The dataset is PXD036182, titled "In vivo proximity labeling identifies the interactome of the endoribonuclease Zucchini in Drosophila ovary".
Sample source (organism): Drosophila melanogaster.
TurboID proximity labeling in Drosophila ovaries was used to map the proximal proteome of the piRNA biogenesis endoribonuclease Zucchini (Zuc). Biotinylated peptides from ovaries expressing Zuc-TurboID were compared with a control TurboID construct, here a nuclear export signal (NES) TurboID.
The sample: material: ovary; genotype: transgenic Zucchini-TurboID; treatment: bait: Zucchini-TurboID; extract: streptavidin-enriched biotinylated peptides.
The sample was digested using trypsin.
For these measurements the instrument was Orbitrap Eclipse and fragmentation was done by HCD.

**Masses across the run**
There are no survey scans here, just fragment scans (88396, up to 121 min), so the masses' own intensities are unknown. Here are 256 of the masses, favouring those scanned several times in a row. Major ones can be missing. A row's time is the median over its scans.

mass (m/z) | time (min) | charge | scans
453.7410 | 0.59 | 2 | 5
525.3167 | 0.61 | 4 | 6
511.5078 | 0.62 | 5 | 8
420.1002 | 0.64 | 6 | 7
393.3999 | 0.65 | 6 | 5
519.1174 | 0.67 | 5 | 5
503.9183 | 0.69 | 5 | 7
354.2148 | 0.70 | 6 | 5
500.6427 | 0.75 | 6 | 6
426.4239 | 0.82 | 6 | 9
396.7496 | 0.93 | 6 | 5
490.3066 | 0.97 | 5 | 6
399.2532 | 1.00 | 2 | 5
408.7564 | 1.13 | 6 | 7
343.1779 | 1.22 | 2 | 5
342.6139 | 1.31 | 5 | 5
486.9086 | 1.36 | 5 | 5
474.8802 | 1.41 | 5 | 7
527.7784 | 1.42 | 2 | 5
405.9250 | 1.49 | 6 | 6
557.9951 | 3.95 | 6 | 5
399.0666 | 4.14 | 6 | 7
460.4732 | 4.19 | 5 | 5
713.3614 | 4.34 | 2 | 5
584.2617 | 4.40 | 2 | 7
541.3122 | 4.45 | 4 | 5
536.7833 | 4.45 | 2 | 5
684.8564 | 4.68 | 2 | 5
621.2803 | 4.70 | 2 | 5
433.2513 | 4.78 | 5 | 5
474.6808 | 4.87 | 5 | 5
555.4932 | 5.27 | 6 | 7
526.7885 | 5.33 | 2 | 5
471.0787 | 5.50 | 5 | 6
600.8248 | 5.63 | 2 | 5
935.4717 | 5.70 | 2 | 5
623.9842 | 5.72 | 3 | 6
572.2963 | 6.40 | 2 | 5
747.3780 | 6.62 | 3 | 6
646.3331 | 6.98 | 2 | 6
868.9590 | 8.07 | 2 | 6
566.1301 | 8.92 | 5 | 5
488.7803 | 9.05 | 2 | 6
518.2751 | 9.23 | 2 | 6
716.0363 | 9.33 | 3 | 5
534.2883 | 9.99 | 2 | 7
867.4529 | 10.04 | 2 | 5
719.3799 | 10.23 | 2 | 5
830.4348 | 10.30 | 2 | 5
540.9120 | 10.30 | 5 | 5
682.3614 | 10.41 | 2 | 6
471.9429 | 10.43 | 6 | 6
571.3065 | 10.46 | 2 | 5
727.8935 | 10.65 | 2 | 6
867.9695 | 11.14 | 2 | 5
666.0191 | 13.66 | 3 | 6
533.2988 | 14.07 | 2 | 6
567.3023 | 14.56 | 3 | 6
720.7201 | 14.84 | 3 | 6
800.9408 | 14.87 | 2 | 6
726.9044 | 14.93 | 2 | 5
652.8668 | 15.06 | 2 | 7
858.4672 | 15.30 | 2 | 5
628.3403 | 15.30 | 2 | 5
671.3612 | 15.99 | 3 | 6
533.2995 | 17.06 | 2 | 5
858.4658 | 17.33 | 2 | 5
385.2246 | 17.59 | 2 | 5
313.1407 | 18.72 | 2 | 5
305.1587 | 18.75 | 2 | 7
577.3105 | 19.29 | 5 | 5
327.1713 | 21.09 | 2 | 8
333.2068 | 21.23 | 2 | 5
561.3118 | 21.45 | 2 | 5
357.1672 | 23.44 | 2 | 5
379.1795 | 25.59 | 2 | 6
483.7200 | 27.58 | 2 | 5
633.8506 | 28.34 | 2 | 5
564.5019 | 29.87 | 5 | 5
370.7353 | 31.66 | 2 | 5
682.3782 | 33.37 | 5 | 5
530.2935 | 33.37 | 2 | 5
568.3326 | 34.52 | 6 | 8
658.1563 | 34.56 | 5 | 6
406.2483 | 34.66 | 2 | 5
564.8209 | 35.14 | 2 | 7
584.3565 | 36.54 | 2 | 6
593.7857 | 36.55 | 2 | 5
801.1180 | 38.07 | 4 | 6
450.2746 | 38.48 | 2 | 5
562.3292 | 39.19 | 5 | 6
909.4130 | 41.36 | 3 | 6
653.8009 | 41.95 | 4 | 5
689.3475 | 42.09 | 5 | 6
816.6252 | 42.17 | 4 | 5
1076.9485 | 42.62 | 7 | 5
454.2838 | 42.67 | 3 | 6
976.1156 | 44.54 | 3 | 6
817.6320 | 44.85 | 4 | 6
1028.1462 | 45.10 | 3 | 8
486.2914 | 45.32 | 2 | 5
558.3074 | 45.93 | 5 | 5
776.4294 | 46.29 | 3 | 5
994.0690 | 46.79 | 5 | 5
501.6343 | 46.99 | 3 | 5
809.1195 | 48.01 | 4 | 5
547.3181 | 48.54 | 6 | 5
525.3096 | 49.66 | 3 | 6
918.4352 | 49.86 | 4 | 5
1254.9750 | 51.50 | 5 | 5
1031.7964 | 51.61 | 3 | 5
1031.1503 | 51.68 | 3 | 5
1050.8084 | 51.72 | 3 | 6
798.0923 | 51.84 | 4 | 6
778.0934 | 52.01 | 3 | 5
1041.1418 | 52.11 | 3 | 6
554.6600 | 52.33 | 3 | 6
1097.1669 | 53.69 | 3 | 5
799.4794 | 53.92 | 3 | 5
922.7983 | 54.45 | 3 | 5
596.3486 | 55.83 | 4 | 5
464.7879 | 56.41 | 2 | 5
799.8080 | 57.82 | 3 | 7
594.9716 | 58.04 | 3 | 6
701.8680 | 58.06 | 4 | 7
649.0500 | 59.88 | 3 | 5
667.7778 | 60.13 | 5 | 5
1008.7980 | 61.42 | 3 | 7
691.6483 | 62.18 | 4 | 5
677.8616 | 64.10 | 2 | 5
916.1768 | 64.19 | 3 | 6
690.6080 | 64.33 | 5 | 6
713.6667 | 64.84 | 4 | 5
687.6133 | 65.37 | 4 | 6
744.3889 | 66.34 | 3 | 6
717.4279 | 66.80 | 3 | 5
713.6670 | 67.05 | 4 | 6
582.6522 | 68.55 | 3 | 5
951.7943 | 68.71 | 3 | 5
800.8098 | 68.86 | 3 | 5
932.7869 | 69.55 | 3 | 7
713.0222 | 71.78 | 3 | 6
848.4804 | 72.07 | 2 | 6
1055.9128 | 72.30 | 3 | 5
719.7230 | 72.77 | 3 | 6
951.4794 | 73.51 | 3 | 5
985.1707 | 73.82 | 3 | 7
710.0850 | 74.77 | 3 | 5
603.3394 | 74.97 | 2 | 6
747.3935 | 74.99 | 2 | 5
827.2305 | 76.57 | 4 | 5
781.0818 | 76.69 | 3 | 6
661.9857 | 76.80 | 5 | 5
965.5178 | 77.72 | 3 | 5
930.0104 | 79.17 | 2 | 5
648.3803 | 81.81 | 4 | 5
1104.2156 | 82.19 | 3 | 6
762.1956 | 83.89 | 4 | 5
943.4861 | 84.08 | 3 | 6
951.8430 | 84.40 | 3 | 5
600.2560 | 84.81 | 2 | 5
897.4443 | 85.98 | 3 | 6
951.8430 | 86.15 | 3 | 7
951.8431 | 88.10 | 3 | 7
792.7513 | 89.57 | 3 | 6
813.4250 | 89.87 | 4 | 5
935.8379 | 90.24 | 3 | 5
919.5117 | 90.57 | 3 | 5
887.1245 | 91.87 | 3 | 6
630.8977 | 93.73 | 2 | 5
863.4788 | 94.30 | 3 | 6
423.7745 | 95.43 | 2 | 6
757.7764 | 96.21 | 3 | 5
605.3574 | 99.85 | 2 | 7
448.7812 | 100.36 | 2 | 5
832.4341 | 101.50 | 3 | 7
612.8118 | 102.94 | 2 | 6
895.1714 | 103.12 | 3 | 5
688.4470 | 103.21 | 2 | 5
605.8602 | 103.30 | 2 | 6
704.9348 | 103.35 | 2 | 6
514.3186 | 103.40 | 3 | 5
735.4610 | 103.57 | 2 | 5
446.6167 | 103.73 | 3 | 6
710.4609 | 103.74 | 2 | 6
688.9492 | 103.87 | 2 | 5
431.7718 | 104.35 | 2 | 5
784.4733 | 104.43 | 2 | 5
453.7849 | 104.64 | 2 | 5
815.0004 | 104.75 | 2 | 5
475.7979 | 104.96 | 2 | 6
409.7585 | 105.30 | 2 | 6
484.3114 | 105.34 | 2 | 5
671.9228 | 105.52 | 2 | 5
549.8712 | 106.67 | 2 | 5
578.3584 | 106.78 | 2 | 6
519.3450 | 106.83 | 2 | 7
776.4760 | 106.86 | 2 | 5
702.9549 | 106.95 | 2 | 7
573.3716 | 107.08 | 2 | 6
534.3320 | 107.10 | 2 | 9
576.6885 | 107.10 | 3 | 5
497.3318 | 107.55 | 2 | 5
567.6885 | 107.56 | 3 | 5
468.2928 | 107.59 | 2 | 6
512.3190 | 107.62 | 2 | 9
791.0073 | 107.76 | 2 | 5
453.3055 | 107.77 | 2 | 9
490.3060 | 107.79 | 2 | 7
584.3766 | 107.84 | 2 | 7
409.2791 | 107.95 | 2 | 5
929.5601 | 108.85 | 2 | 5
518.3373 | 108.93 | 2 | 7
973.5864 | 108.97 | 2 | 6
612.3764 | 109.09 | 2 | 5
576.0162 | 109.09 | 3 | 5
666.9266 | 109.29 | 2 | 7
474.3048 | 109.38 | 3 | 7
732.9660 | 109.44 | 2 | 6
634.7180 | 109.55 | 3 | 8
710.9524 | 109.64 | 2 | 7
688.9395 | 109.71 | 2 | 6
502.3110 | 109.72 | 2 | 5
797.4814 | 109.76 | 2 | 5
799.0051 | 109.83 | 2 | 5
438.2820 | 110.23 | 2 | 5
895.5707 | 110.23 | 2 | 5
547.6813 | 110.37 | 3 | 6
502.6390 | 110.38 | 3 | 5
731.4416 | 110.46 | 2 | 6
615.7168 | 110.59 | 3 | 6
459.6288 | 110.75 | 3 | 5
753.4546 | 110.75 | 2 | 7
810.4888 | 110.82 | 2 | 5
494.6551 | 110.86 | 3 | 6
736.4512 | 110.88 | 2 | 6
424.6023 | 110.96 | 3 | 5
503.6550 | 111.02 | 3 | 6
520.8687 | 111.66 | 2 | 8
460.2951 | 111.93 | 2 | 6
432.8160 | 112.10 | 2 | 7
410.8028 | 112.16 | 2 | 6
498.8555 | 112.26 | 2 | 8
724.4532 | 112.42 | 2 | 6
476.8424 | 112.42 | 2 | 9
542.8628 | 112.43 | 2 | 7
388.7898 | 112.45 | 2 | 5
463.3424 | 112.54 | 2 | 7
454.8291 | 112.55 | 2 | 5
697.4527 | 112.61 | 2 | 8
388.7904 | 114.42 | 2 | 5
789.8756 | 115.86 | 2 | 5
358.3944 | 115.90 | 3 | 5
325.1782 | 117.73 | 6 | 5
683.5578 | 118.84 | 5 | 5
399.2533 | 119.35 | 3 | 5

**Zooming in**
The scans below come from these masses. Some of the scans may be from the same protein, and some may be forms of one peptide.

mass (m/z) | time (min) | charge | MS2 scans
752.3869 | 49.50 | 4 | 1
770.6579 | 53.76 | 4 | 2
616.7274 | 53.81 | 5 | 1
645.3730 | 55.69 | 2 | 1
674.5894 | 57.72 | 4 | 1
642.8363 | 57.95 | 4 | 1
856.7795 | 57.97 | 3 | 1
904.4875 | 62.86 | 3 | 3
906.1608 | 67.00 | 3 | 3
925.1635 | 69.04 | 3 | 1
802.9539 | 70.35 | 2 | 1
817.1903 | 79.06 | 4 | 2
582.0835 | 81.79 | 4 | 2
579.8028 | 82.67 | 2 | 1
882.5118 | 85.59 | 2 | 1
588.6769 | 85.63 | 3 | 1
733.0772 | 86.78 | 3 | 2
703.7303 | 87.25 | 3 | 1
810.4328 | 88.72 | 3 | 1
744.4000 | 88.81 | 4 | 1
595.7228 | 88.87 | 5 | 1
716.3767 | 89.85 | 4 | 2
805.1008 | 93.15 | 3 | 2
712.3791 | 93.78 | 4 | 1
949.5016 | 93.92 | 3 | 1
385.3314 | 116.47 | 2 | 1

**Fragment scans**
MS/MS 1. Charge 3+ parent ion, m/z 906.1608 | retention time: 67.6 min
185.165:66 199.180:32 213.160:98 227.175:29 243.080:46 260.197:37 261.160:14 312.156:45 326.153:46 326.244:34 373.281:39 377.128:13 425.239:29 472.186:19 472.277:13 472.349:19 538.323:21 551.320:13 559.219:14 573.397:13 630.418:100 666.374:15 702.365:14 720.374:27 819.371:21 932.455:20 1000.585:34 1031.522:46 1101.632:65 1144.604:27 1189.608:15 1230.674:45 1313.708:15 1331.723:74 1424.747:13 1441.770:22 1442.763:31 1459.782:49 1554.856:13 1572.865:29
Fragment annotation: y2 +LK at 260.197 | y4 +PD at 472.277 | b2 +LL at 227.175 | a2 at 199.180
Call: LLLTEQALGVLSNMKVYDQQPDLK (about even, 60%)
Source protein: Nuclear pore complex protein Nup205 (Nup205, Q8IQV9), if the peptide is right

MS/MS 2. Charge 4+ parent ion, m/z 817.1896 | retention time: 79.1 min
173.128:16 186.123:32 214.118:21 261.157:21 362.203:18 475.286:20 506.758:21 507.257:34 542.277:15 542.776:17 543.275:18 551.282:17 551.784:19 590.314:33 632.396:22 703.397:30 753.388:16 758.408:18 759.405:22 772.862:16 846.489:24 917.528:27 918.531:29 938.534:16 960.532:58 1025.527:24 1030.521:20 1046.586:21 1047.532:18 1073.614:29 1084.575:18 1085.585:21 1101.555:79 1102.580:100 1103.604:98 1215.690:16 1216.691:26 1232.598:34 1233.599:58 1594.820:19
Fragment annotation: y6 at 632.396 | y8 +DV at 846.489 | y9 +N at 960.532 | y10 +I at 1073.614 | b2 +NV at 214.118 | b19++ at 1047.532 | a2 at 186.123
Call: NVVTSHSKDSMTSKYLLTTVINDVTLLTGK (about even, 60%)
Source protein: Nuclear pore complex protein Nup205 (Nup205, Q8IQV9), if the peptide is right

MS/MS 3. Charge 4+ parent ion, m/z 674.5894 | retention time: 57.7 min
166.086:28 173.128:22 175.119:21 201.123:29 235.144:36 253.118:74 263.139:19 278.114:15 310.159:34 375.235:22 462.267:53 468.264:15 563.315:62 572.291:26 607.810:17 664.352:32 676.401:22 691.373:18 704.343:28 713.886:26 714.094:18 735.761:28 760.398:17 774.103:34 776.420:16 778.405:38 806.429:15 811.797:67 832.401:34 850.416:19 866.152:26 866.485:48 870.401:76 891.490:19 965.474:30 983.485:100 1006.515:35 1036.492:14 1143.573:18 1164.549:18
Fragment annotation: nothing assigned
Call: no peptide assigned

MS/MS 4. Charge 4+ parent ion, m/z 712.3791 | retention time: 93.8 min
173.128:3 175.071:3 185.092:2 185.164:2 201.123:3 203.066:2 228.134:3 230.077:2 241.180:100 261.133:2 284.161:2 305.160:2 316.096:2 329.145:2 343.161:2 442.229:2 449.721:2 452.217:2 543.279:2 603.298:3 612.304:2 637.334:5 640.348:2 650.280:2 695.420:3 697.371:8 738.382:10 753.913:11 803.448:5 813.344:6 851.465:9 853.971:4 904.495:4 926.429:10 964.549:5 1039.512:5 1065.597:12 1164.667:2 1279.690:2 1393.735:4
Fragment annotation: y4 at 452.217 | y6 +GK at 637.334 | y7 +T at 738.382 | y8 +L at 851.465 | y9 +L at 964.549 | y10 +T at 1065.597 | y11 +V at 1164.667 | y12 +D at 1279.690 | y12++ at 640.348 | y13 +N at 1393.735 | y13++ at 697.371 | y14++ +I at 753.913 | y15++ +V at 803.448 | y16++ +T at 853.971 | y17++ +T at 904.495 | b2 +DS at 203.066 | b6 at 650.280 | b7 +Y at 813.344 | b8 +L at 926.429 | b9 +L at 1039.512 | b3-H2O at 316.096 | b11-H2O++ at 612.304 | a2 at 175.071 | internal TV-CO at 173.128 | internal TV at 201.123 | internal IN at 228.134 | internal ND at 230.077 | internal NDV at 329.145 | internal IND at 343.161 | internal VIND at 442.229
Call: DSMTSKYLLTTVINDVTLLTGKMSSK (almost certain, 99%)
Source protein: Nuclear pore complex protein Nup205 (Nup205, Q8IQV9)

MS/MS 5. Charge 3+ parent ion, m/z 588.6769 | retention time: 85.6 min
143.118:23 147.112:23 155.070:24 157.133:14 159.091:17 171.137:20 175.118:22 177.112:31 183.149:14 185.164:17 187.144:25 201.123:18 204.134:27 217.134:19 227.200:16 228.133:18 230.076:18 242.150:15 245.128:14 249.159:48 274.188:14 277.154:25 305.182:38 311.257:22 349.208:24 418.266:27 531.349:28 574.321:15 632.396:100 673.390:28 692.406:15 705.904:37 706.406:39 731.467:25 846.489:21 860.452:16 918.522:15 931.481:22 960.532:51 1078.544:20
Fragment annotation: y1 +K at 147.112 | y2 +G at 204.134 | y3 +T at 305.182 | y4 +L at 418.266 | y5 +L at 531.349 | y6 +T at 632.396 | y7 +V at 731.467 | y8 +D at 846.489 | y9 +N at 960.532 | b2 +YL at 277.154 | b8 at 918.522 | y4-NH3++ at 201.123 | b5-H2O at 574.321 | b6-H2O at 673.390 | a2 at 249.159 | internal IN at 228.133 | internal ND at 230.076
Call: YLLTTVINDVTLLTGK (almost certain, 99%)
Source protein: Nuclear pore complex protein Nup205 (Nup205, Q8IQV9)

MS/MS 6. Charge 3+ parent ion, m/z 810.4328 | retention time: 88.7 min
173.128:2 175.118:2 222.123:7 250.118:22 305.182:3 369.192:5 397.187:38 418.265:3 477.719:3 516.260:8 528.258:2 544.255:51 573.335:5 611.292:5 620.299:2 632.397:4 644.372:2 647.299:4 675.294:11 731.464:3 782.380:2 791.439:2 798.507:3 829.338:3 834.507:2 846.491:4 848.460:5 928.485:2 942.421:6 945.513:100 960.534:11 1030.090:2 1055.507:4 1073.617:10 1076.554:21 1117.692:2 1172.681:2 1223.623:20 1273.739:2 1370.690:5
Compared with scan 5, this peptide measures about 665.27 Da heavier. The peaks in common include scan 5's y3, y4, y6, y7, y8 and y9. Moved by the same mass: that scan's b2 to 942.421 (b8 here).
Fragment annotation: y3 +TGK at 305.182 | y4 +L at 418.265 | y6 +TL at 632.397 | y7 +V at 731.464 | y8 +D at 846.491 | y9 +N at 960.534 | y10 +I at 1073.617 | y11 +V at 1172.681 | y12 +T at 1273.739 | b7 at 829.338 | b8 +L at 942.421 | b9 +L at 1055.507 | b9++ at 528.258 | b11-H2O++ at 620.299
Call: DSM(ox)TSKYLLTTVINDVTLLTGK (almost certain, 99%)
Source protein: Nuclear pore complex protein Nup205 (Nup205, Q8IQV9)

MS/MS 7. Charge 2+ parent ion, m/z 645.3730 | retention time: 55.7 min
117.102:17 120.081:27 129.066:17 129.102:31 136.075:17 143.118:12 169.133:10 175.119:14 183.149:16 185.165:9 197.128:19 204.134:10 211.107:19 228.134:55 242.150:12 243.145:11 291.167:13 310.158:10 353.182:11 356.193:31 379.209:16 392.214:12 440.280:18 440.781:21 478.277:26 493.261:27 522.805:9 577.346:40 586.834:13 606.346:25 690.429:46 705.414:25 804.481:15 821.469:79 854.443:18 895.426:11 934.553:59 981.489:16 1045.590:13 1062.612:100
Fragment annotation: y1 +R at 175.119 | y3 +FG at 379.209 | y4 +V at 478.277 | y5 +V at 577.346 | y6 +I at 690.429 | y7 +M at 821.469 | y8 +L at 934.553 | y9 +Q at 1062.612 | b2 +VQ at 228.134 | b3 +Q at 356.193 | y9-NH3 at 1045.590 | b2-NH3 at 211.107 | internal QL at 242.150 | imm(F) at 120.081
Call: VQQLMIVVFGR (almost certain, 99%)
Source protein: Nuclear pore complex protein Nup205 (Nup205, Q8IQV9)
Further peaks fit a co-eluting peptide: GAGTIDASHAAAIAAVEAATKAKASAIVVITTSGK/5 at m/z 645.36, with b2 at 129.066 | y2 at 204.134 | y3 at 291.167 | y4 at 392.214 | y5 at 493.261 | y6 at 606.346 | y7 at 705.414 | y8 at 804.481

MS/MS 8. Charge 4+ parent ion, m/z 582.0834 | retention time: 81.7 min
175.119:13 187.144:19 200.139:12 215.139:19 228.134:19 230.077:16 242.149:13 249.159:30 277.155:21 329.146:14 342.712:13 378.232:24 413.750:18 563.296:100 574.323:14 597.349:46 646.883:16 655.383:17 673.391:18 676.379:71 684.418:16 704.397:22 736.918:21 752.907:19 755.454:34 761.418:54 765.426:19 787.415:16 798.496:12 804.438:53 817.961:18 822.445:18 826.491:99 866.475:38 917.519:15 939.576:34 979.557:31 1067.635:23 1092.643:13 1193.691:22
Against scan 5, the neutral mass is about 561.30 Da heavier. Shared peaks include scan 5's b2. Moved by the same mass: that scan's y2 to 765.426 (y7 here), y3 to 866.475 (y8 here), y4 to 979.557 (y9 here), y5 to 1092.643 (y10 here), y6 to 1193.691 (y11 here).
Fragment annotation: y7 at 765.426 | y8 +T at 866.475 | y9 +L at 979.557 | y10 +L at 1092.643 | y11 +T at 1193.691 | y11++ at 597.349 | y12++ +V at 646.883 | y13++ +D at 704.397 | y14++ +N at 761.418 | y15++ +I at 817.961 | b2 +YL at 277.155 | y14-NH3++ at 752.907 | b5-H2O at 574.323 | b6-H2O at 673.391 | a2 at 249.159 | internal LT-CO at 187.144 | internal IN-CO at 200.139 | internal LT at 215.139 | internal IN at 228.134 | internal ND at 230.077 | internal NDV at 329.146
Call: YLLTTVINDVTLLTGKMSSKK (almost certain, 99%)
Source protein: Nuclear pore complex protein Nup205 (Nup205, Q8IQV9)
Further peaks fit a co-eluting peptide: RPFVIAAALQLGMSLR/3 at m/z 581.67, with y1 at 175.119 | y5 at 563.296 | y6 at 676.379 | b6 at 684.418 | b7 at 755.454 | y7 at 804.438 | b8 at 826.491 | y8 at 917.519 | b9 at 939.576 | b10 at 1067.635

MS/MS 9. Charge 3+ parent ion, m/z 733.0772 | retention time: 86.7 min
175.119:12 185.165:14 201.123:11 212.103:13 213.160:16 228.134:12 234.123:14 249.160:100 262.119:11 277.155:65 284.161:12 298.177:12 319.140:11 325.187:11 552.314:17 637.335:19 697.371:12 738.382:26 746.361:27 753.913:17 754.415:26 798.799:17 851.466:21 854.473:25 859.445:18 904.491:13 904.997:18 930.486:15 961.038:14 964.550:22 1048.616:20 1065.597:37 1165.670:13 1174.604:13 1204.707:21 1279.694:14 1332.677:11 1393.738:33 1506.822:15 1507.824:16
Compared with scan 8, the neutral mass is about 128.09 Da lighter. Shared peaks include scan 8's b2. Shifted by that mass: that scan's y7 to 637.335 (y6 here), y8 to 738.382 (y7 here), y9 to 851.466 (y8 here), y10 to 964.550 (y9 here), y11 to 1065.597 (y10 here).
Fragment annotation: y6 at 637.335 | y7 +T at 738.382 | y8 +L at 851.466 | y9 +L at 964.550 | y10 +T at 1065.597 | y12 +DV at 1279.694 | y13 +N at 1393.738 | y13++ at 697.371 | y14 +I at 1506.822 | y14++ at 753.913 | y17++ +TTV at 904.491 | y18++ +L at 961.038 | b2 +YL at 277.155 | a2 at 249.160 | internal TV at 201.123 | internal IN at 228.134 | y14++ 13C at 754.415 | y17++ 13C at 904.997 | y14 13C at 1507.824
Call: YLLTTVINDVTLLTGKMSSK (almost certain, 99%)
Source protein: Nuclear pore complex protein Nup205 (Nup205, Q8IQV9)
Further peaks fit a co-eluting peptide: VLASGLLLVTGPFALNSC(cam)PLR/3 at m/z 733.42, with y1 at 175.119 | b2 at 213.160 | y6 at 746.361 | y7 at 859.445 | y8 at 930.486 | y10 at 1174.604 | y12 at 1332.677

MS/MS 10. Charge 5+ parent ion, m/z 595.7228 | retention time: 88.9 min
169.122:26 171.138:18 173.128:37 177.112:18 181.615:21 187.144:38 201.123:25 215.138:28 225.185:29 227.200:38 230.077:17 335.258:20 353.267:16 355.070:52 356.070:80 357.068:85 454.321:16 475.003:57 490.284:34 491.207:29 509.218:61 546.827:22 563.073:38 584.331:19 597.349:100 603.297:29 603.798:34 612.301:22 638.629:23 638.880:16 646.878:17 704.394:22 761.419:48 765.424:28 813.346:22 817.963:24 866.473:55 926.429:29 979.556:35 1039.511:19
Against scan 4, this peptide measures about 128.09 Da heavier. The peaks in common include scan 4's b7, b8 and b9. Shifted by that mass, divided by the ion's charge: scan 4's y6 to 765.424 (y7 here), y7 to 866.473 (y8 here), y8 to 979.556 (y9 here), y12++ to 704.394 (y13++ here), y13++ to 761.419 (y14++ here).
Fragment annotation: y7 at 765.424 | y8 +T at 866.473 | y9 +L at 979.556 | y9++ at 490.284 | y10++ +L at 546.827 | y11++ +T at 597.349 | y12++ +V at 646.878 | y13++ +D at 704.394 | y14++ +N at 761.419 | y15++ +I at 817.963 | b7 at 813.346 | b8 +L at 926.429 | b9 +L at 1039.511 | b11-H2O++ at 612.301
Call: DSMTSKYLLTTVINDVTLLTGKMSSKK (highly likely, 90%)
Source protein: Nuclear pore complex protein Nup205 (Nup205, Q8IQV9)

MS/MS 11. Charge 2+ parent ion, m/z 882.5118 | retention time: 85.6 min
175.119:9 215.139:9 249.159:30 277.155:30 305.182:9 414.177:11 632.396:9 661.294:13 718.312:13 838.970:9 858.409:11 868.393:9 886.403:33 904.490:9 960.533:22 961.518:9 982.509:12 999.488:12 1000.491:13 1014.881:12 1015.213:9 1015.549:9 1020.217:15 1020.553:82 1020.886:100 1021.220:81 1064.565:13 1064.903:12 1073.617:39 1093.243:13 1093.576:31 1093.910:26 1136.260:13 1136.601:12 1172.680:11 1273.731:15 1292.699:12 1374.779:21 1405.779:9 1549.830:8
The same neutral mass as scan 5, at another charge and at about the same time. The peaks in common include scan 5's b2, y3, y6 and y9.
Fragment annotation: y3 +TGK at 305.182 | y6 +TLL at 632.396 | y9 +NDV at 960.533 | y10 +I at 1073.617 | y11 +V at 1172.680 | y12 +T at 1273.731 | y13 +T at 1374.779 | b2 +YL at 277.155 | b9-H2O at 1015.549 | a2 at 249.159
Call: YLLTTVINDVTLLTGK (almost certain, 99%)
Source protein: Nuclear pore complex protein Nup205 (Nup205, Q8IQV9)
Further peaks fit a co-eluting peptide: EYRPDGPALQSMPSEQIRSQLVNMSTVLTRAVSIVYPNR/5 at m/z 881.46, with y1 at 175.119 | b5 at 661.294 | b6 at 718.312 | b8 at 886.403 | b9 at 999.488

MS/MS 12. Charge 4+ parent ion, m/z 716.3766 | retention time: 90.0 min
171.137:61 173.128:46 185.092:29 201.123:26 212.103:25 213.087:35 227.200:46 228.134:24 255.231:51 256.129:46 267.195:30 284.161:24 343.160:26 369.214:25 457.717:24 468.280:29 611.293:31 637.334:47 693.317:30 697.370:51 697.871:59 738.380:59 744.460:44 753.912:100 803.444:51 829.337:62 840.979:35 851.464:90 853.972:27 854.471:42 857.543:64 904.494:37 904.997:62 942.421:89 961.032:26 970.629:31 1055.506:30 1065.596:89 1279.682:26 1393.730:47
Against scan 4, this peptide measures about 15.99 Da heavier. Shared peaks include scan 4's y10, y12, y13, y13++, y14++, y15++, y16++ and y17++. Moved by the same mass: that scan's b7 to 829.337, b8 to 942.421, b9 to 1055.506.
Fragment annotation: y6 at 637.334 | y7 +T at 738.380 | y8 +L at 851.464 | y10 +TL at 1065.596 | y12 +DV at 1279.682 | y13 +N at 1393.730 | y13++ at 697.370 | y14++ +I at 753.912 | y15++ +V at 803.444 | y16++ +T at 853.972 | y17++ +T at 904.494 | y18++ +L at 961.032 | b7 at 829.337 | b8 +L at 942.421 | b9 +L at 1055.506 | internal TV-CO at 173.128 | internal TV at 201.123 | internal IN at 228.134 | internal IND at 343.160 | y13++ 13C at 697.871 | y16++ 13C at 854.471 | y17++ 13C at 904.997
Call: DSM(ox)TSKYLLTTVINDVTLLTGKMSSK (highly likely, 90%)
Source protein: Nuclear pore complex protein Nup205 (Nup205, Q8IQV9)

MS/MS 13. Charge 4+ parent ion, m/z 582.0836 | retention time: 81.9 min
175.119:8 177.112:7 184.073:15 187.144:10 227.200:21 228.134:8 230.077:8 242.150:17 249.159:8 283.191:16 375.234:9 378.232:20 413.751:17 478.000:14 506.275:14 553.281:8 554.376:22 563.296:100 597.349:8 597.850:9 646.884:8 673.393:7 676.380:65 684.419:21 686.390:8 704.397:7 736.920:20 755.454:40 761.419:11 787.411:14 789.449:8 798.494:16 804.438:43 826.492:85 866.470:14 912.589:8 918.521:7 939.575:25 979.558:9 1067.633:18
The same precursor as scan 8 and at about the same time. Recurring here: that scan's y8, y9, y11++, y12++, y13++ and y14++.
Fragment annotation: y8 at 866.470 | y9 +L at 979.558 | y11++ +TL at 597.349 | y12++ +V at 646.884 | y13++ +D at 704.397 | y14++ +N at 761.419 | b8 at 918.521 | b6-H2O at 673.393 | a2 at 249.159 | y11++ 13C at 597.850
Call: YLLTTVINDVTLLTGKMSSKK (highly likely, 90%)
Source protein: Nuclear pore complex protein Nup205 (Nup205, Q8IQV9)
Further peaks fit a co-eluting peptide: RPFVIAAALQLGMSLR/3 at m/z 581.67, with y1 at 175.119 | y3 at 375.234 | y4 at 506.275 | y5 at 563.296 | y6 at 676.380 | b6 at 684.419 | b7 at 755.454 | y7 at 804.438 | b8 at 826.492 | b9 at 939.575 | b10 at 1067.633

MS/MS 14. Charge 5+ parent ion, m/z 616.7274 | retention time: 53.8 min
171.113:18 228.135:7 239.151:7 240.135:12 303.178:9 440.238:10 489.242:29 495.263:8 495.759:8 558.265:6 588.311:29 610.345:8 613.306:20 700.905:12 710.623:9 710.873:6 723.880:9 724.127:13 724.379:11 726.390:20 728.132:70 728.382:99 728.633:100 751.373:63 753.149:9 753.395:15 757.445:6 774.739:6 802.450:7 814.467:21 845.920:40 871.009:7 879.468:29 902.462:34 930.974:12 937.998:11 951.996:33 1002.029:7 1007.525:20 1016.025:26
Fragment annotation: y3 +GAR at 303.178 | y5 +GE at 489.242 | y6 +V at 588.311 | y7 +Y at 751.373 | y8 +K at 879.468 | y8++ at 440.238 | y9 +Q at 1007.525 | y11++ +LV at 610.345 | b2 +AV at 171.113 | b17++ at 930.974 | y9-NH3++ at 495.759
Call: AVANRTDAC(cam)FIRVIGSELVQKYVGEGAR (highly likely, 90%)
Source protein: 26S proteasome regulatory subunit 7 (Rpt1, Q7KMQ0)

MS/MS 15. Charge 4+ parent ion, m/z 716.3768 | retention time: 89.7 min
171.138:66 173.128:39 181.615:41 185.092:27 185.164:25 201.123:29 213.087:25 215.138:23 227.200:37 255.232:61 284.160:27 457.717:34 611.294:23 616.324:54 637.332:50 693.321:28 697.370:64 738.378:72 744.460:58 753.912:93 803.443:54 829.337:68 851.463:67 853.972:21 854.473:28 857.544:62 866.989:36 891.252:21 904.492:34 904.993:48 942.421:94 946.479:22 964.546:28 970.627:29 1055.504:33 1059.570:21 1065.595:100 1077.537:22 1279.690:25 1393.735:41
The same precursor as scan 12 and at about the same time. Recurring here: that scan's y10, y12, y13, y13++, y14++, y15++, y16++ and y17++.
Fragment annotation: y6 at 637.332 | y7 +T at 738.378 | y8 +L at 851.463 | y9 +L at 964.546 | y10 +T at 1065.595 | y12 +DV at 1279.690 | y13 +N at 1393.735 | y13++ at 697.370 | y14++ +I at 753.912 | y15++ +V at 803.443 | y16++ +T at 853.972 | y17++ +T at 904.492 | b7 at 829.337 | b8 +L at 942.421 | b9 +L at 1055.504 | internal TV-CO at 173.128 | internal TV at 201.123 | internal LT at 215.138 | y16++ 13C at 854.473 | y17++ 13C at 904.993
Call: DSM(ox)TSKYLLTTVINDVTLLTGKMSSK (almost certain, 99%)
Source protein: Nuclear pore complex protein Nup205 (Nup205, Q8IQV9)

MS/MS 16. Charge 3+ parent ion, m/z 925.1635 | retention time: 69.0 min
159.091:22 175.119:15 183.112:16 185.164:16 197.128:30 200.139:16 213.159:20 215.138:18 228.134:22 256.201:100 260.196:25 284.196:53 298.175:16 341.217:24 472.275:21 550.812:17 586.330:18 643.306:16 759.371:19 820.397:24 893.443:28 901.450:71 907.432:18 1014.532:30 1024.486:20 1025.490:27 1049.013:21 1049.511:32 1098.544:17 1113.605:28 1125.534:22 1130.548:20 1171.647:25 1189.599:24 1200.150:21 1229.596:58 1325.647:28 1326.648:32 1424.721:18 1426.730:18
Fragment annotation: y2 +LK at 260.196 | y4 +PD at 472.275 | b2 +(cam)-LL at 284.196 | b21++ at 1200.150 | b18-H2O++ at 1014.532 | a2 at 256.201 | internal ALGV at 341.217
Call: (cam)-LLLTEQALGVLSNMKVYDQQPDLK (less likely, 35%)
Source protein: Nuclear pore complex protein Nup205 (Nup205, Q8IQV9), if the peptide is right

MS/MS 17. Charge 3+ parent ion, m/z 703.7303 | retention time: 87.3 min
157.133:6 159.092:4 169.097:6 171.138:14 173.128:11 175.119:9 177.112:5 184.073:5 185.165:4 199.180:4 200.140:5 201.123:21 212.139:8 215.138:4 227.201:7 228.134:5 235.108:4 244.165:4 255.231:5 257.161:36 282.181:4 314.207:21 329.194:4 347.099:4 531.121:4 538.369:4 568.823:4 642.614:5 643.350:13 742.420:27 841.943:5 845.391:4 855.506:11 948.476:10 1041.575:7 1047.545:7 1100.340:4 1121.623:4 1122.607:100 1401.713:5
Fragment annotation: y1 +R at 175.119 | y3 +GP at 329.194 | y6 +NSL at 643.350 | y7 +V at 742.420 | y8 +I at 855.506 | y10 +DA at 1041.575 | y13 +SLC(cam) at 1401.713 | y16++ +PAL at 841.943 | b2 +SI at 201.123 | b3 +L at 314.207 | a2 at 173.128 | internal LPA at 282.181 | internal C(cam)DA at 347.099
Call: SILLPALSLC(cam)DAIVNSLGPR (almost certain, 99%)
Source protein: Nuclear pore complex protein Nup205 (Nup205, Q8IQV9)

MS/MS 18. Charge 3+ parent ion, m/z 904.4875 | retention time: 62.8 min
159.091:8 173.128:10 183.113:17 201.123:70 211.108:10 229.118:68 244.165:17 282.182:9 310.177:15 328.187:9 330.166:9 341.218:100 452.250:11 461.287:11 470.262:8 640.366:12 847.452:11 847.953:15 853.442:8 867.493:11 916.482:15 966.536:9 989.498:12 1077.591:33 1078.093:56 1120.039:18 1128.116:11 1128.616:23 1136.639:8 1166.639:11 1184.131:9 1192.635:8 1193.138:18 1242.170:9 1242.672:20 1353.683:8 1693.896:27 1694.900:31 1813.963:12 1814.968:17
Fragment annotation: y2 +PK at 244.165 | y3 +P at 341.218 | y4 +E at 470.262 | y6 +GI at 640.366 | y8 +NL at 867.493 | y13 at 1693.896 | y13++ at 847.452 | y17++ at 1077.591 | y18++ +T at 1128.116 | y19++ +E at 1192.635 | y20++ +V at 1242.170 | b2 +EV at 229.118 | b3 +V at 328.187 | y4-H2O at 452.250 | y19-NH3++ at 1184.131 | b2-H2O at 211.108 | b3-H2O at 310.177 | a2 at 201.123 | internal VET at 330.166 | internal PLLH at 461.287 | y13++ 13C at 847.953 | y17++ 13C at 1078.093 | y18++ 13C at 1128.616 | y19++ 13C at 1193.138 | y20++ 13C at 1242.672 | y13 13C at 1694.900
Call: EVVETPLLHPEK(bio)FVNLGIEPPK (less likely, 30%)
Source protein: 26S proteasome regulatory subunit 7 (Rpt1, Q7KMQ0), if the peptide is right

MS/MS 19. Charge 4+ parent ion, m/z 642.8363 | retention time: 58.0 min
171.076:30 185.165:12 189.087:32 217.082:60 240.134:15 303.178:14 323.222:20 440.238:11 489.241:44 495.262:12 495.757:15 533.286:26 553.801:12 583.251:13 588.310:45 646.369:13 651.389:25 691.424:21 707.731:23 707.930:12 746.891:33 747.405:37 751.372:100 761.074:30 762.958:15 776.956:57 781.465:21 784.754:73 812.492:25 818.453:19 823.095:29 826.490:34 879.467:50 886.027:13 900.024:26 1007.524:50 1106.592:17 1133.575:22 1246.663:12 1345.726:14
Compared with scan 14, the neutral mass is about 511.28 Da lighter. The peaks in common include scan 14's y3, y5, y6, y7, y8, y8++ and y9.
Fragment annotation: y3 +GAR at 303.178 | y5 +GE at 489.241 | y6 +V at 588.310 | y7 +Y at 751.372 | y8 +K at 879.467 | y8++ at 440.238 | y9 +Q at 1007.524 | y10 +V at 1106.592 | y10++ at 553.801 | y14++ at 746.891 | y19+++ at 707.731 | y20+++ +C(cam) at 761.074 | y21+++ +A at 784.754 | y22+++ +D at 823.095 | b2 +TD at 217.082 | b10 at 1133.575 | y9-H2O++ at 495.262 | y9-NH3++ at 495.757 | a2 at 189.087
Call: TDAC(cam)FIRVIGSELVQKYVGEGAR (almost certain, 99%)
Source protein: 26S proteasome regulatory subunit 7 (Rpt1, Q7KMQ0)

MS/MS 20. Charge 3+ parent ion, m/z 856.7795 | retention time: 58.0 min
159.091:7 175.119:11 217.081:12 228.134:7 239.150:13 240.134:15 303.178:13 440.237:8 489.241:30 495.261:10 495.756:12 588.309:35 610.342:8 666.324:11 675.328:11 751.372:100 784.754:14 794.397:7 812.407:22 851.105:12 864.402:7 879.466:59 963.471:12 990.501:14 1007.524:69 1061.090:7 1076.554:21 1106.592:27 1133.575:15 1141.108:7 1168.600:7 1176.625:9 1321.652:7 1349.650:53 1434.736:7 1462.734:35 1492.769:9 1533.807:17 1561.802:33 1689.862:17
Same neutral mass as scan 19, in a different charge state and at about the same time. Recurring here: that scan's y5, y6, y7, y8, y8++, y9, y10 and y21+++.
Fragment annotation: y1 +R at 175.119 | y3 +GA at 303.178 | y5 +GE at 489.241 | y6 +V at 588.309 | y7 +Y at 751.372 | y8 +K at 879.466 | y8++ at 440.237 | y9 +Q at 1007.524 | y10 +V at 1106.592 | y11++ +L at 610.342 | y14 +GSE at 1492.769 | y19++ at 1061.090 | y20++ +C(cam) at 1141.108 | y21++ +A at 1176.625 | y21+++ at 784.754 | b2 +TD at 217.081 | b7 at 864.402 | b8 +V at 963.471 | b9 +I at 1076.554 | b10 +G at 1133.575 | b12 +SE at 1349.650 | b12++ at 675.328 | b13 +L at 1462.734 | b14 +V at 1561.802 | b15 +Q at 1689.862 | y9-NH3 at 990.501 | y9-H2O++ at 495.261 | y9-NH3++ at 495.756 | b12-H2O++ at 666.324 | a12 at 1321.652 | a13 at 1434.736 | a14 at 1533.807 | parent-NH3+++ at 851.105 | internal VQ at 228.134
Call: TDAC(cam)FIRVIGSELVQKYVGEGAR (almost certain, 99%)
Source protein: 26S proteasome regulatory subunit 7 (Rpt1, Q7KMQ0)

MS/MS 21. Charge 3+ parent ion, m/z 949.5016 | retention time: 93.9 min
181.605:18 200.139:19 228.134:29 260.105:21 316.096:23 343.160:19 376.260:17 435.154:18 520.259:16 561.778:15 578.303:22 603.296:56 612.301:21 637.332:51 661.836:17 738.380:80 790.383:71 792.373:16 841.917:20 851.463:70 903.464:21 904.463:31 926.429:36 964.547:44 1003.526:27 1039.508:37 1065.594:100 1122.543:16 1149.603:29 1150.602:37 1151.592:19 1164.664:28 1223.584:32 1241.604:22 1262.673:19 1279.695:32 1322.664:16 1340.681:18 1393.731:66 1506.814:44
Same neutral mass as scan 4, at another charge and at about the same time. Shared peaks include scan 4's y6, y7, y8, y9, y10, y11, y12 and y13.
Fragment annotation: y6 at 637.332 | y7 +T at 738.380 | y8 +L at 851.463 | y9 +L at 964.547 | y10 +T at 1065.594 | y11 +V at 1164.664 | y12 +D at 1279.695 | y13 +N at 1393.731 | y14 +I at 1506.814 | b4 at 435.154 | b8 at 926.429 | b9 +L at 1039.508 | b9++ at 520.259 | b11 +TT at 1241.604 | b12 +V at 1340.681 | b15++ +IND at 841.917 | y12-NH3 at 1262.673 | b3-H2O at 316.096 | b10-H2O at 1122.543 | b10-H2O++ at 561.778 | b11-H2O at 1223.584 | b11-H2O++ at 612.301 | b12-H2O at 1322.664 | b12-H2O++ at 661.836 | internal IND at 343.160
Call: DSMTSKYLLTTVINDVTLLTGKMSSK (almost certain, 99%)
Source protein: Nuclear pore complex protein Nup205 (Nup205, Q8IQV9)
Further peaks fit a co-eluting peptide: NLGNSC(cam)YINSVMQVLFVIPDFQQR/3 at m/z 948.14, with b2 at 228.134 | y4 at 578.303 | y6 at 790.383 | y7 at 903.464 | y9 at 1149.603

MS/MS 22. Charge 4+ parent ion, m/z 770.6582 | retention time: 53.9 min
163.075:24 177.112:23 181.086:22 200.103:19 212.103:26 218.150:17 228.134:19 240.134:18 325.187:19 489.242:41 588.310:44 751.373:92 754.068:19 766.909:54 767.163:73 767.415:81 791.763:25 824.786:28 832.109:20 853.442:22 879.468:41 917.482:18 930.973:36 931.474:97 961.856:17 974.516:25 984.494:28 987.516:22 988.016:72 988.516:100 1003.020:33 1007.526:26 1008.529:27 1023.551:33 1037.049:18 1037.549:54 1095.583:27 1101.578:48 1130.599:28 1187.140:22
Same neutral mass as scan 14, in a different charge state and at about the same time. Shared peaks include scan 14's b17++, y5, y6, y7, y8 and y9.
Fragment annotation: y5 at 489.242 | y6 +V at 588.310 | y7 +Y at 751.373 | y8 +K at 879.468 | y9 +Q at 1007.526 | b17++ at 930.973 | b18++ +L at 987.516 | b19++ +V at 1037.049 | y9 13C at 1008.529
Call: AVANRTDAC(cam)FIRVIGSELVQKYVGEGAR (highly likely, 90%)
Source protein: 26S proteasome regulatory subunit 7 (Rpt1, Q7KMQ0)

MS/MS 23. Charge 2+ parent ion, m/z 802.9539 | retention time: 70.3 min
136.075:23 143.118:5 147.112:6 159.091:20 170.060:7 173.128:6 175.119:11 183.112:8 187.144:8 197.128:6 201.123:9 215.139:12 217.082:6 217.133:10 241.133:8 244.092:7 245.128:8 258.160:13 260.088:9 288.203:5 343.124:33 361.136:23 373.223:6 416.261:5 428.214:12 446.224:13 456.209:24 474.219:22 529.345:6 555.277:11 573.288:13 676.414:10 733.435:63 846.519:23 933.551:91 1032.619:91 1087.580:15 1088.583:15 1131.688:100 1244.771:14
Fragment annotation: y1 +R at 175.119 | y2 +I at 288.203 | y3 +Q at 416.261 | y4 +L at 529.345 | y5 +F at 676.414 | y6 +G at 733.435 | y7 +L at 846.519 | y8 +S at 933.551 | y9 +V at 1032.619 | y10 +V at 1131.688 | y11 +I at 1244.771 | b3 +SGD at 260.088 | b4 +T at 361.136 | b5 +I at 474.219 | b6 +V at 573.288 | b4-H2O at 343.124 | b5-H2O at 456.209 | b6-H2O at 555.277 | a5 at 446.224 | internal SL-CO at 173.128 | internal SL-H2O at 183.112 | internal TI-CO at 187.144 | internal TI-H2O at 197.128 | internal SL at 201.123 | internal TI at 215.139 | internal DT at 217.082
Call: SGDTIVVSLGFLQIR (almost certain, 99%)
Source protein: Adipose-secreted signaling protein (Dmel\CG6983, Q9VSK4)

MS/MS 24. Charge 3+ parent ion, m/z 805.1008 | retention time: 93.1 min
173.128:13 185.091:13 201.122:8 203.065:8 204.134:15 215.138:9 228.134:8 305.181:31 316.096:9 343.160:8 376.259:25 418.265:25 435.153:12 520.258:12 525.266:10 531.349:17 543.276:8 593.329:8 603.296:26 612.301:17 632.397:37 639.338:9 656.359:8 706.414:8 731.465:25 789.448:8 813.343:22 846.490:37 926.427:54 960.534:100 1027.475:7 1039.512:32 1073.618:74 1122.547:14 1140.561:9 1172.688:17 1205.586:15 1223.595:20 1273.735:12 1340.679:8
Against scan 6, the neutral mass is about 16.00 Da lighter. Shared peaks include that scan's y4, y6, y7, y8, y9, y10, y11 and y12. Moved by the same mass, divided by the ion's charge: scan 6's b7 to 813.343, b8 to 926.427, b9 to 1039.512, b9++ to 520.258.
Fragment annotation: y2 +GK at 204.134 | y3 +T at 305.181 | y4 +L at 418.265 | y5 +L at 531.349 | y6 +T at 632.397 | y7 +V at 731.465 | y8 +D at 846.490 | y9 +N at 960.534 | y10 +I at 1073.618 | y11 +V at 1172.688 | y12 +T at 1273.735 | b2 +DS at 203.065 | b4 +MT at 435.153 | b7 +SKY at 813.343 | b8 +L at 926.427 | b9 +L at 1039.512 | b9++ at 520.258 | b10 +T at 1140.561 | b12 +TV at 1340.679 | y4-NH3++ at 201.122 | b3-H2O at 316.096 | b10-H2O at 1122.547 | b11-H2O at 1223.595 | b11-H2O++ at 612.301 | internal LT at 215.138 | internal IN at 228.134 | internal IND at 343.160
Call: DSMTSKYLLTTVINDVTLLTGK (almost certain, 99%)
Source protein: Nuclear pore complex protein Nup205 (Nup205, Q8IQV9)

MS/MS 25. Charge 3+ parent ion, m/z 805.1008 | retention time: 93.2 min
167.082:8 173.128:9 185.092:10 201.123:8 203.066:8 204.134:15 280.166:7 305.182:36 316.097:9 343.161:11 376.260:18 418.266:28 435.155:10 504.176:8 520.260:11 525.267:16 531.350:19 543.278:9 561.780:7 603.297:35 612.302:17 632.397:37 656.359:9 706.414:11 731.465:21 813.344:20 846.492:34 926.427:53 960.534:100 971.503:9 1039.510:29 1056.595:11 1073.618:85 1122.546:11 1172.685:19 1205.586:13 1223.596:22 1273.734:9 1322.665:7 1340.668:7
Same precursor as scan 24 and at about the same time. Shared peaks include that scan's y5, y6, y7, y8, y9, y10, y11 and y12.
Fragment annotation: y2 +GK at 204.134 | y3 +T at 305.182 | y4 +L at 418.266 | y5 +L at 531.350 | y6 +T at 632.397 | y7 +V at 731.465 | y8 +D at 846.492 | y9 +N at 960.534 | y10 +I at 1073.618 | y11 +V at 1172.685 | y12 +T at 1273.734 | b2 +DS at 203.066 | b4 +MT at 435.155 | b7 +SKY at 813.344 | b8 +L at 926.427 | b9 +L at 1039.510 | b9++ at 520.260 | b12 +TTV at 1340.668 | y4-NH3++ at 201.123 | y10-NH3 at 1056.595 | b3-H2O at 316.097 | b5-H2O at 504.176 | b10-H2O at 1122.546 | b10-H2O++ at 561.780 | b11-H2O at 1223.596 | b11-H2O++ at 612.302 | b12-H2O at 1322.665 | internal IND at 343.161
Call: DSMTSKYLLTTVINDVTLLTGK (almost certain, 99%)
Source protein: Nuclear pore complex protein Nup205 (Nup205, Q8IQV9)

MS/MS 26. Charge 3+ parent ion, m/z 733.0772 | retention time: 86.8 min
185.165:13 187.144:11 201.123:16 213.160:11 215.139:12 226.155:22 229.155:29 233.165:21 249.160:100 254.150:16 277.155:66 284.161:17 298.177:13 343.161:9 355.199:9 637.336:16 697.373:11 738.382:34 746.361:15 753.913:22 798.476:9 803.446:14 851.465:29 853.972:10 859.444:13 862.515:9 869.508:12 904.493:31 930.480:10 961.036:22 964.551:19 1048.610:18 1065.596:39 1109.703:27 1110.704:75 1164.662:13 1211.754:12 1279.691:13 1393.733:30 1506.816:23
The same precursor as scan 9 and at about the same time. Recurring here: scan 9's y10, y12, y13, y13++, y14, y14++, y17++ and y18++.
Fragment annotation: y6 at 637.336 | y7 +T at 738.382 | y8 +L at 851.465 | y9 +L at 964.551 | y10 +T at 1065.596 | y11 +V at 1164.662 | y12 +D at 1279.691 | y13 +N at 1393.733 | y13++ at 697.373 | y14 +I at 1506.816 | y14++ at 753.913 | y15++ +V at 803.446 | y16++ +T at 853.972 | y17++ +T at 904.493 | y18++ +L at 961.036 | b2 +YL at 277.155 | a2 at 249.160 | internal VI-CO at 185.165 | internal LT-CO at 187.144 | internal TV at 201.123 | internal VI at 213.160 | internal LT at 215.139 | internal IND at 343.161
Call: YLLTTVINDVTLLTGKMSSK (almost certain, 99%)
Source protein: Nuclear pore complex protein Nup205 (Nup205, Q8IQV9)

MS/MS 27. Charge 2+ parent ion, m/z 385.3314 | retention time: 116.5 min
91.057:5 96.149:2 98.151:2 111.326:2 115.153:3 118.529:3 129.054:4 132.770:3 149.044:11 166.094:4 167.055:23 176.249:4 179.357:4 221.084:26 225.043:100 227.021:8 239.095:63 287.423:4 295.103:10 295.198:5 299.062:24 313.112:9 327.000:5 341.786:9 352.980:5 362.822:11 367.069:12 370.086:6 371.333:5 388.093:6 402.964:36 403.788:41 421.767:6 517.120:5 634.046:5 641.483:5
Fragment annotation: nothing assigned
Call: no peptide assigned

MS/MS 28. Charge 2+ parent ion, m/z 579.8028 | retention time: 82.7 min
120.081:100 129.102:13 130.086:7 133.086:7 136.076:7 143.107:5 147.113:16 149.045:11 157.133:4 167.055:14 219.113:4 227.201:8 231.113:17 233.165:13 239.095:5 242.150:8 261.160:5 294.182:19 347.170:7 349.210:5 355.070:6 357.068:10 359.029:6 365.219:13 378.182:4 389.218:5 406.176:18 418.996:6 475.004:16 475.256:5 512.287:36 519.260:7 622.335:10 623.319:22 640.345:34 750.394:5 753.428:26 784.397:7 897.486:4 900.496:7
Fragment annotation: y1 +K at 147.113 | y2 +F at 294.182 | y3 +A at 365.219 | y4 +F at 512.287 | y5 +Q at 640.345 | y6 +L at 753.428 | y7 +F at 900.496 | b3 +(pyro)-QFF at 406.176 | b4 +L at 519.260 | y1-H2O at 129.102 | y1-NH3 at 130.086 | y5-NH3 at 623.319 | a2 at 231.113 | a3 at 378.182 | internal FA at 219.113 | internal FL-CO at 233.165 | internal LQ at 242.150 | internal FL at 261.160 | internal QFA at 347.170 | internal FLQ at 389.218 | imm(F) at 120.081
Call: (pyro)-QFFLQFAFK (almost certain, 99%)
Source protein: Splicing factor 3A subunit 2 (Sf3a2, Q9VU15)

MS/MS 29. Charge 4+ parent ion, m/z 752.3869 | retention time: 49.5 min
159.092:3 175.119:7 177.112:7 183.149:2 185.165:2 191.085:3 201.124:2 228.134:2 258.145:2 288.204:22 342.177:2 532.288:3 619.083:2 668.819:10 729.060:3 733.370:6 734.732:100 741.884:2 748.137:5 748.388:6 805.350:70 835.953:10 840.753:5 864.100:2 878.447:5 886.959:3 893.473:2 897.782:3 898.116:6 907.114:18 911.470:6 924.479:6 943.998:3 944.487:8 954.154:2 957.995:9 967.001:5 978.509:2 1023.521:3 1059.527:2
Fragment annotation: y1 +R at 175.119 | y2 +I at 288.204 | y9 at 944.487 | y15++ at 835.953 | y16++ +D at 893.473 | y17++ +F at 967.001 | y19+++ +IR at 734.732 | b7 at 805.350 | b11++ at 668.819 | b23+++ at 864.100 | b24+++ +E at 907.114 | y17-H2O++ at 957.995 | b15-NH3++ at 886.959 | b17-NH3++ at 1023.521 | a2 at 191.085 | parent-NH3++++ at 748.137 | internal DIRF at 532.288 | parent-NH3++++ 13C at 748.388
Call: SMSVERDIRFDLLARLC(cam)PNSTGAEIR (highly likely, 90%)
Source protein: 26S proteasome regulatory subunit 7 (Rpt1, Q7KMQ0)

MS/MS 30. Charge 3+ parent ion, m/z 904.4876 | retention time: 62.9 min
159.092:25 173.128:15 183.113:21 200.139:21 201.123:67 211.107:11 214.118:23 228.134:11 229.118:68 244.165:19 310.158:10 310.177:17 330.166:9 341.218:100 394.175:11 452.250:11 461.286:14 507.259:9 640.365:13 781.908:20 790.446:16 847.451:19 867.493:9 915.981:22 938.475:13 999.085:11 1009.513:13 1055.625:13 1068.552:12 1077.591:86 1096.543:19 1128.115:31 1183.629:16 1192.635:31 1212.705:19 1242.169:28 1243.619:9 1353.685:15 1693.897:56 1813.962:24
Fragment annotation: nothing assigned
Call: none found

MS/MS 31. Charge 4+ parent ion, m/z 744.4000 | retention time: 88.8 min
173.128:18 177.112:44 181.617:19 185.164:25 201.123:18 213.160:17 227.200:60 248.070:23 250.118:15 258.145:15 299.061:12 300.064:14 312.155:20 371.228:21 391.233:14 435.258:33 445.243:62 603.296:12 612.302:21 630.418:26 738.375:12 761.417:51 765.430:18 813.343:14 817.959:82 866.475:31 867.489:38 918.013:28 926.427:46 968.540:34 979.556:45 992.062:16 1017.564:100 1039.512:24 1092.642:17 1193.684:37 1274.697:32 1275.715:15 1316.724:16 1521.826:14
The same neutral mass as scan 10, at another charge and at about the same time. Shared peaks include scan 10's b7, b8, b9, y7, y8, y9, y14++ and y15++.
Fragment annotation: y7 at 765.430 | y8 +T at 866.475 | y9 +L at 979.556 | y10 +L at 1092.642 | y11 +T at 1193.684 | y14 +NDV at 1521.826 | y14++ at 761.417 | y15++ +I at 817.959 | y16++ +V at 867.489 | y17++ +T at 918.013 | y18++ +T at 968.540 | b7 at 813.343 | b8 +L at 926.427 | b9 +L at 1039.512 | b11-H2O++ at 612.302 | internal TV-CO at 173.128 | internal VI-CO at 185.164 | internal TV at 201.123 | internal VI at 213.160
Call: DSMTSKYLLTTVINDVTLLTGKMSSKK (highly likely, 90%)
Source protein: Nuclear pore complex protein Nup205 (Nup205, Q8IQV9)

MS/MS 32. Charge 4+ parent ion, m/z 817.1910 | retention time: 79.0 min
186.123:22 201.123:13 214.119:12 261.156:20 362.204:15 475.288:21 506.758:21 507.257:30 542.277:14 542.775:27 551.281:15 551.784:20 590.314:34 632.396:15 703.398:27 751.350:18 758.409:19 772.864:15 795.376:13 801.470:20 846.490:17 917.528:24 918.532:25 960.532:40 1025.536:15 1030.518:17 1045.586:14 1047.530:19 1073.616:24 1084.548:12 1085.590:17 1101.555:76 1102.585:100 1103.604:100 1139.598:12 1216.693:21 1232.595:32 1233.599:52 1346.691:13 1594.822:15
Against scan 24, this peptide measures about 852.45 Da heavier. The peaks in common include that scan's y6, y8, y9 and y10.
Fragment annotation: y6 at 632.396 | y8 +DV at 846.490 | y9 +N at 960.532 | y10 +I at 1073.616 | b2 +NV at 214.119 | b19++ at 1047.530 | y4-NH3++ at 201.123 | a2 at 186.123
Call: NVVTSHSKDSMTSKYLLTTVINDVTLLTGK (about even, 60%)
Source protein: Nuclear pore complex protein Nup205 (Nup205, Q8IQV9), if the peptide is right

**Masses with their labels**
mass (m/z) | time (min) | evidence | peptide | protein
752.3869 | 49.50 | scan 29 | SMSVERDIRFDLLARLC(cam)PNSTGAEIR | Rpt1
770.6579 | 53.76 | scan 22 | AVANRTDAC(cam)FIRVIGSELVQKYVGEGAR | Rpt1
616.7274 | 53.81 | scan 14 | AVANRTDAC(cam)FIRVIGSELVQKYVGEGAR | Rpt1
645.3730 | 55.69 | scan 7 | VQQLMIVVFGR | Nup205
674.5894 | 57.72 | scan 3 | unlabelled | -
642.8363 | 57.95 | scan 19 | TDAC(cam)FIRVIGSELVQKYVGEGAR | Rpt1
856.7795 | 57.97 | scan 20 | TDAC(cam)FIRVIGSELVQKYVGEGAR | Rpt1
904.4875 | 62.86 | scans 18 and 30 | EVVETPLLHPEK(bio)FVNLGIEPPK (only a guess) | Rpt1, if the peptide is right
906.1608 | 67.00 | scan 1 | LLLTEQALGVLSNMKVYDQQPDLK (uncertain) | Nup205, if the peptide is right
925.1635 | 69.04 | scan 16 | (cam)-LLLTEQALGVLSNMKVYDQQPDLK (only a guess) | Nup205, if the peptide is right
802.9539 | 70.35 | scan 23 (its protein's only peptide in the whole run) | SGDTIVVSLGFLQIR | Adipose-secreted signaling protein (Q9VSK4) (rests on one peptide)
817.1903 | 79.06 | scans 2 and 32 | NVVTSHSKDSMTSKYLLTTVINDVTLLTGK (uncertain) | Nup205, if the peptide is right
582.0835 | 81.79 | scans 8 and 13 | YLLTTVINDVTLLTGKMSSKK | Nup205
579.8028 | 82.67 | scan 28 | (pyro)-QFFLQFAFK | Sf3a2
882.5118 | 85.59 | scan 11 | YLLTTVINDVTLLTGK | Nup205
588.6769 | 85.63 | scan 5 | YLLTTVINDVTLLTGK | Nup205
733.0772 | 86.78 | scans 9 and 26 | YLLTTVINDVTLLTGKMSSK | Nup205
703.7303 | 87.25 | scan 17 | SILLPALSLC(cam)DAIVNSLGPR | Nup205
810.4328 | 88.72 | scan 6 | DSM(ox)TSKYLLTTVINDVTLLTGK | Nup205
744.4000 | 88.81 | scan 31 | DSMTSKYLLTTVINDVTLLTGKMSSKK | Nup205
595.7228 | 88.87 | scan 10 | DSMTSKYLLTTVINDVTLLTGKMSSKK | Nup205
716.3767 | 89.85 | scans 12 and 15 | DSM(ox)TSKYLLTTVINDVTLLTGKMSSK | Nup205
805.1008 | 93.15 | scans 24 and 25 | DSMTSKYLLTTVINDVTLLTGK | Nup205
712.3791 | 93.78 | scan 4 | DSMTSKYLLTTVINDVTLLTGKMSSK | Nup205
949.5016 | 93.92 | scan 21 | DSMTSKYLLTTVINDVTLLTGKMSSK | Nup205
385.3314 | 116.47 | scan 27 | unlabelled | -

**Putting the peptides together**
- Scans 4, 5, 6, 7, 8, 9, 10, 11, 12, 13, 15, 17, 21, 24, 25, 26 and 31: 8 peptides of Nuclear pore complex protein Nup205 (Nup205, Q8IQV9). These scans cover residues 1728-1747, 1818-1828 and 1883-1909 of its 2090 residues. Scans 1, 2, 16 and 32 may belong here too.
- Scans 14, 19, 20, 22 and 29: 3 peptides of 26S proteasome regulatory subunit 7 (Rpt1, Q7KMQ0). These scans cover residues 228-255 and 361-386 of its 433 residues. Scan 18 may belong here too.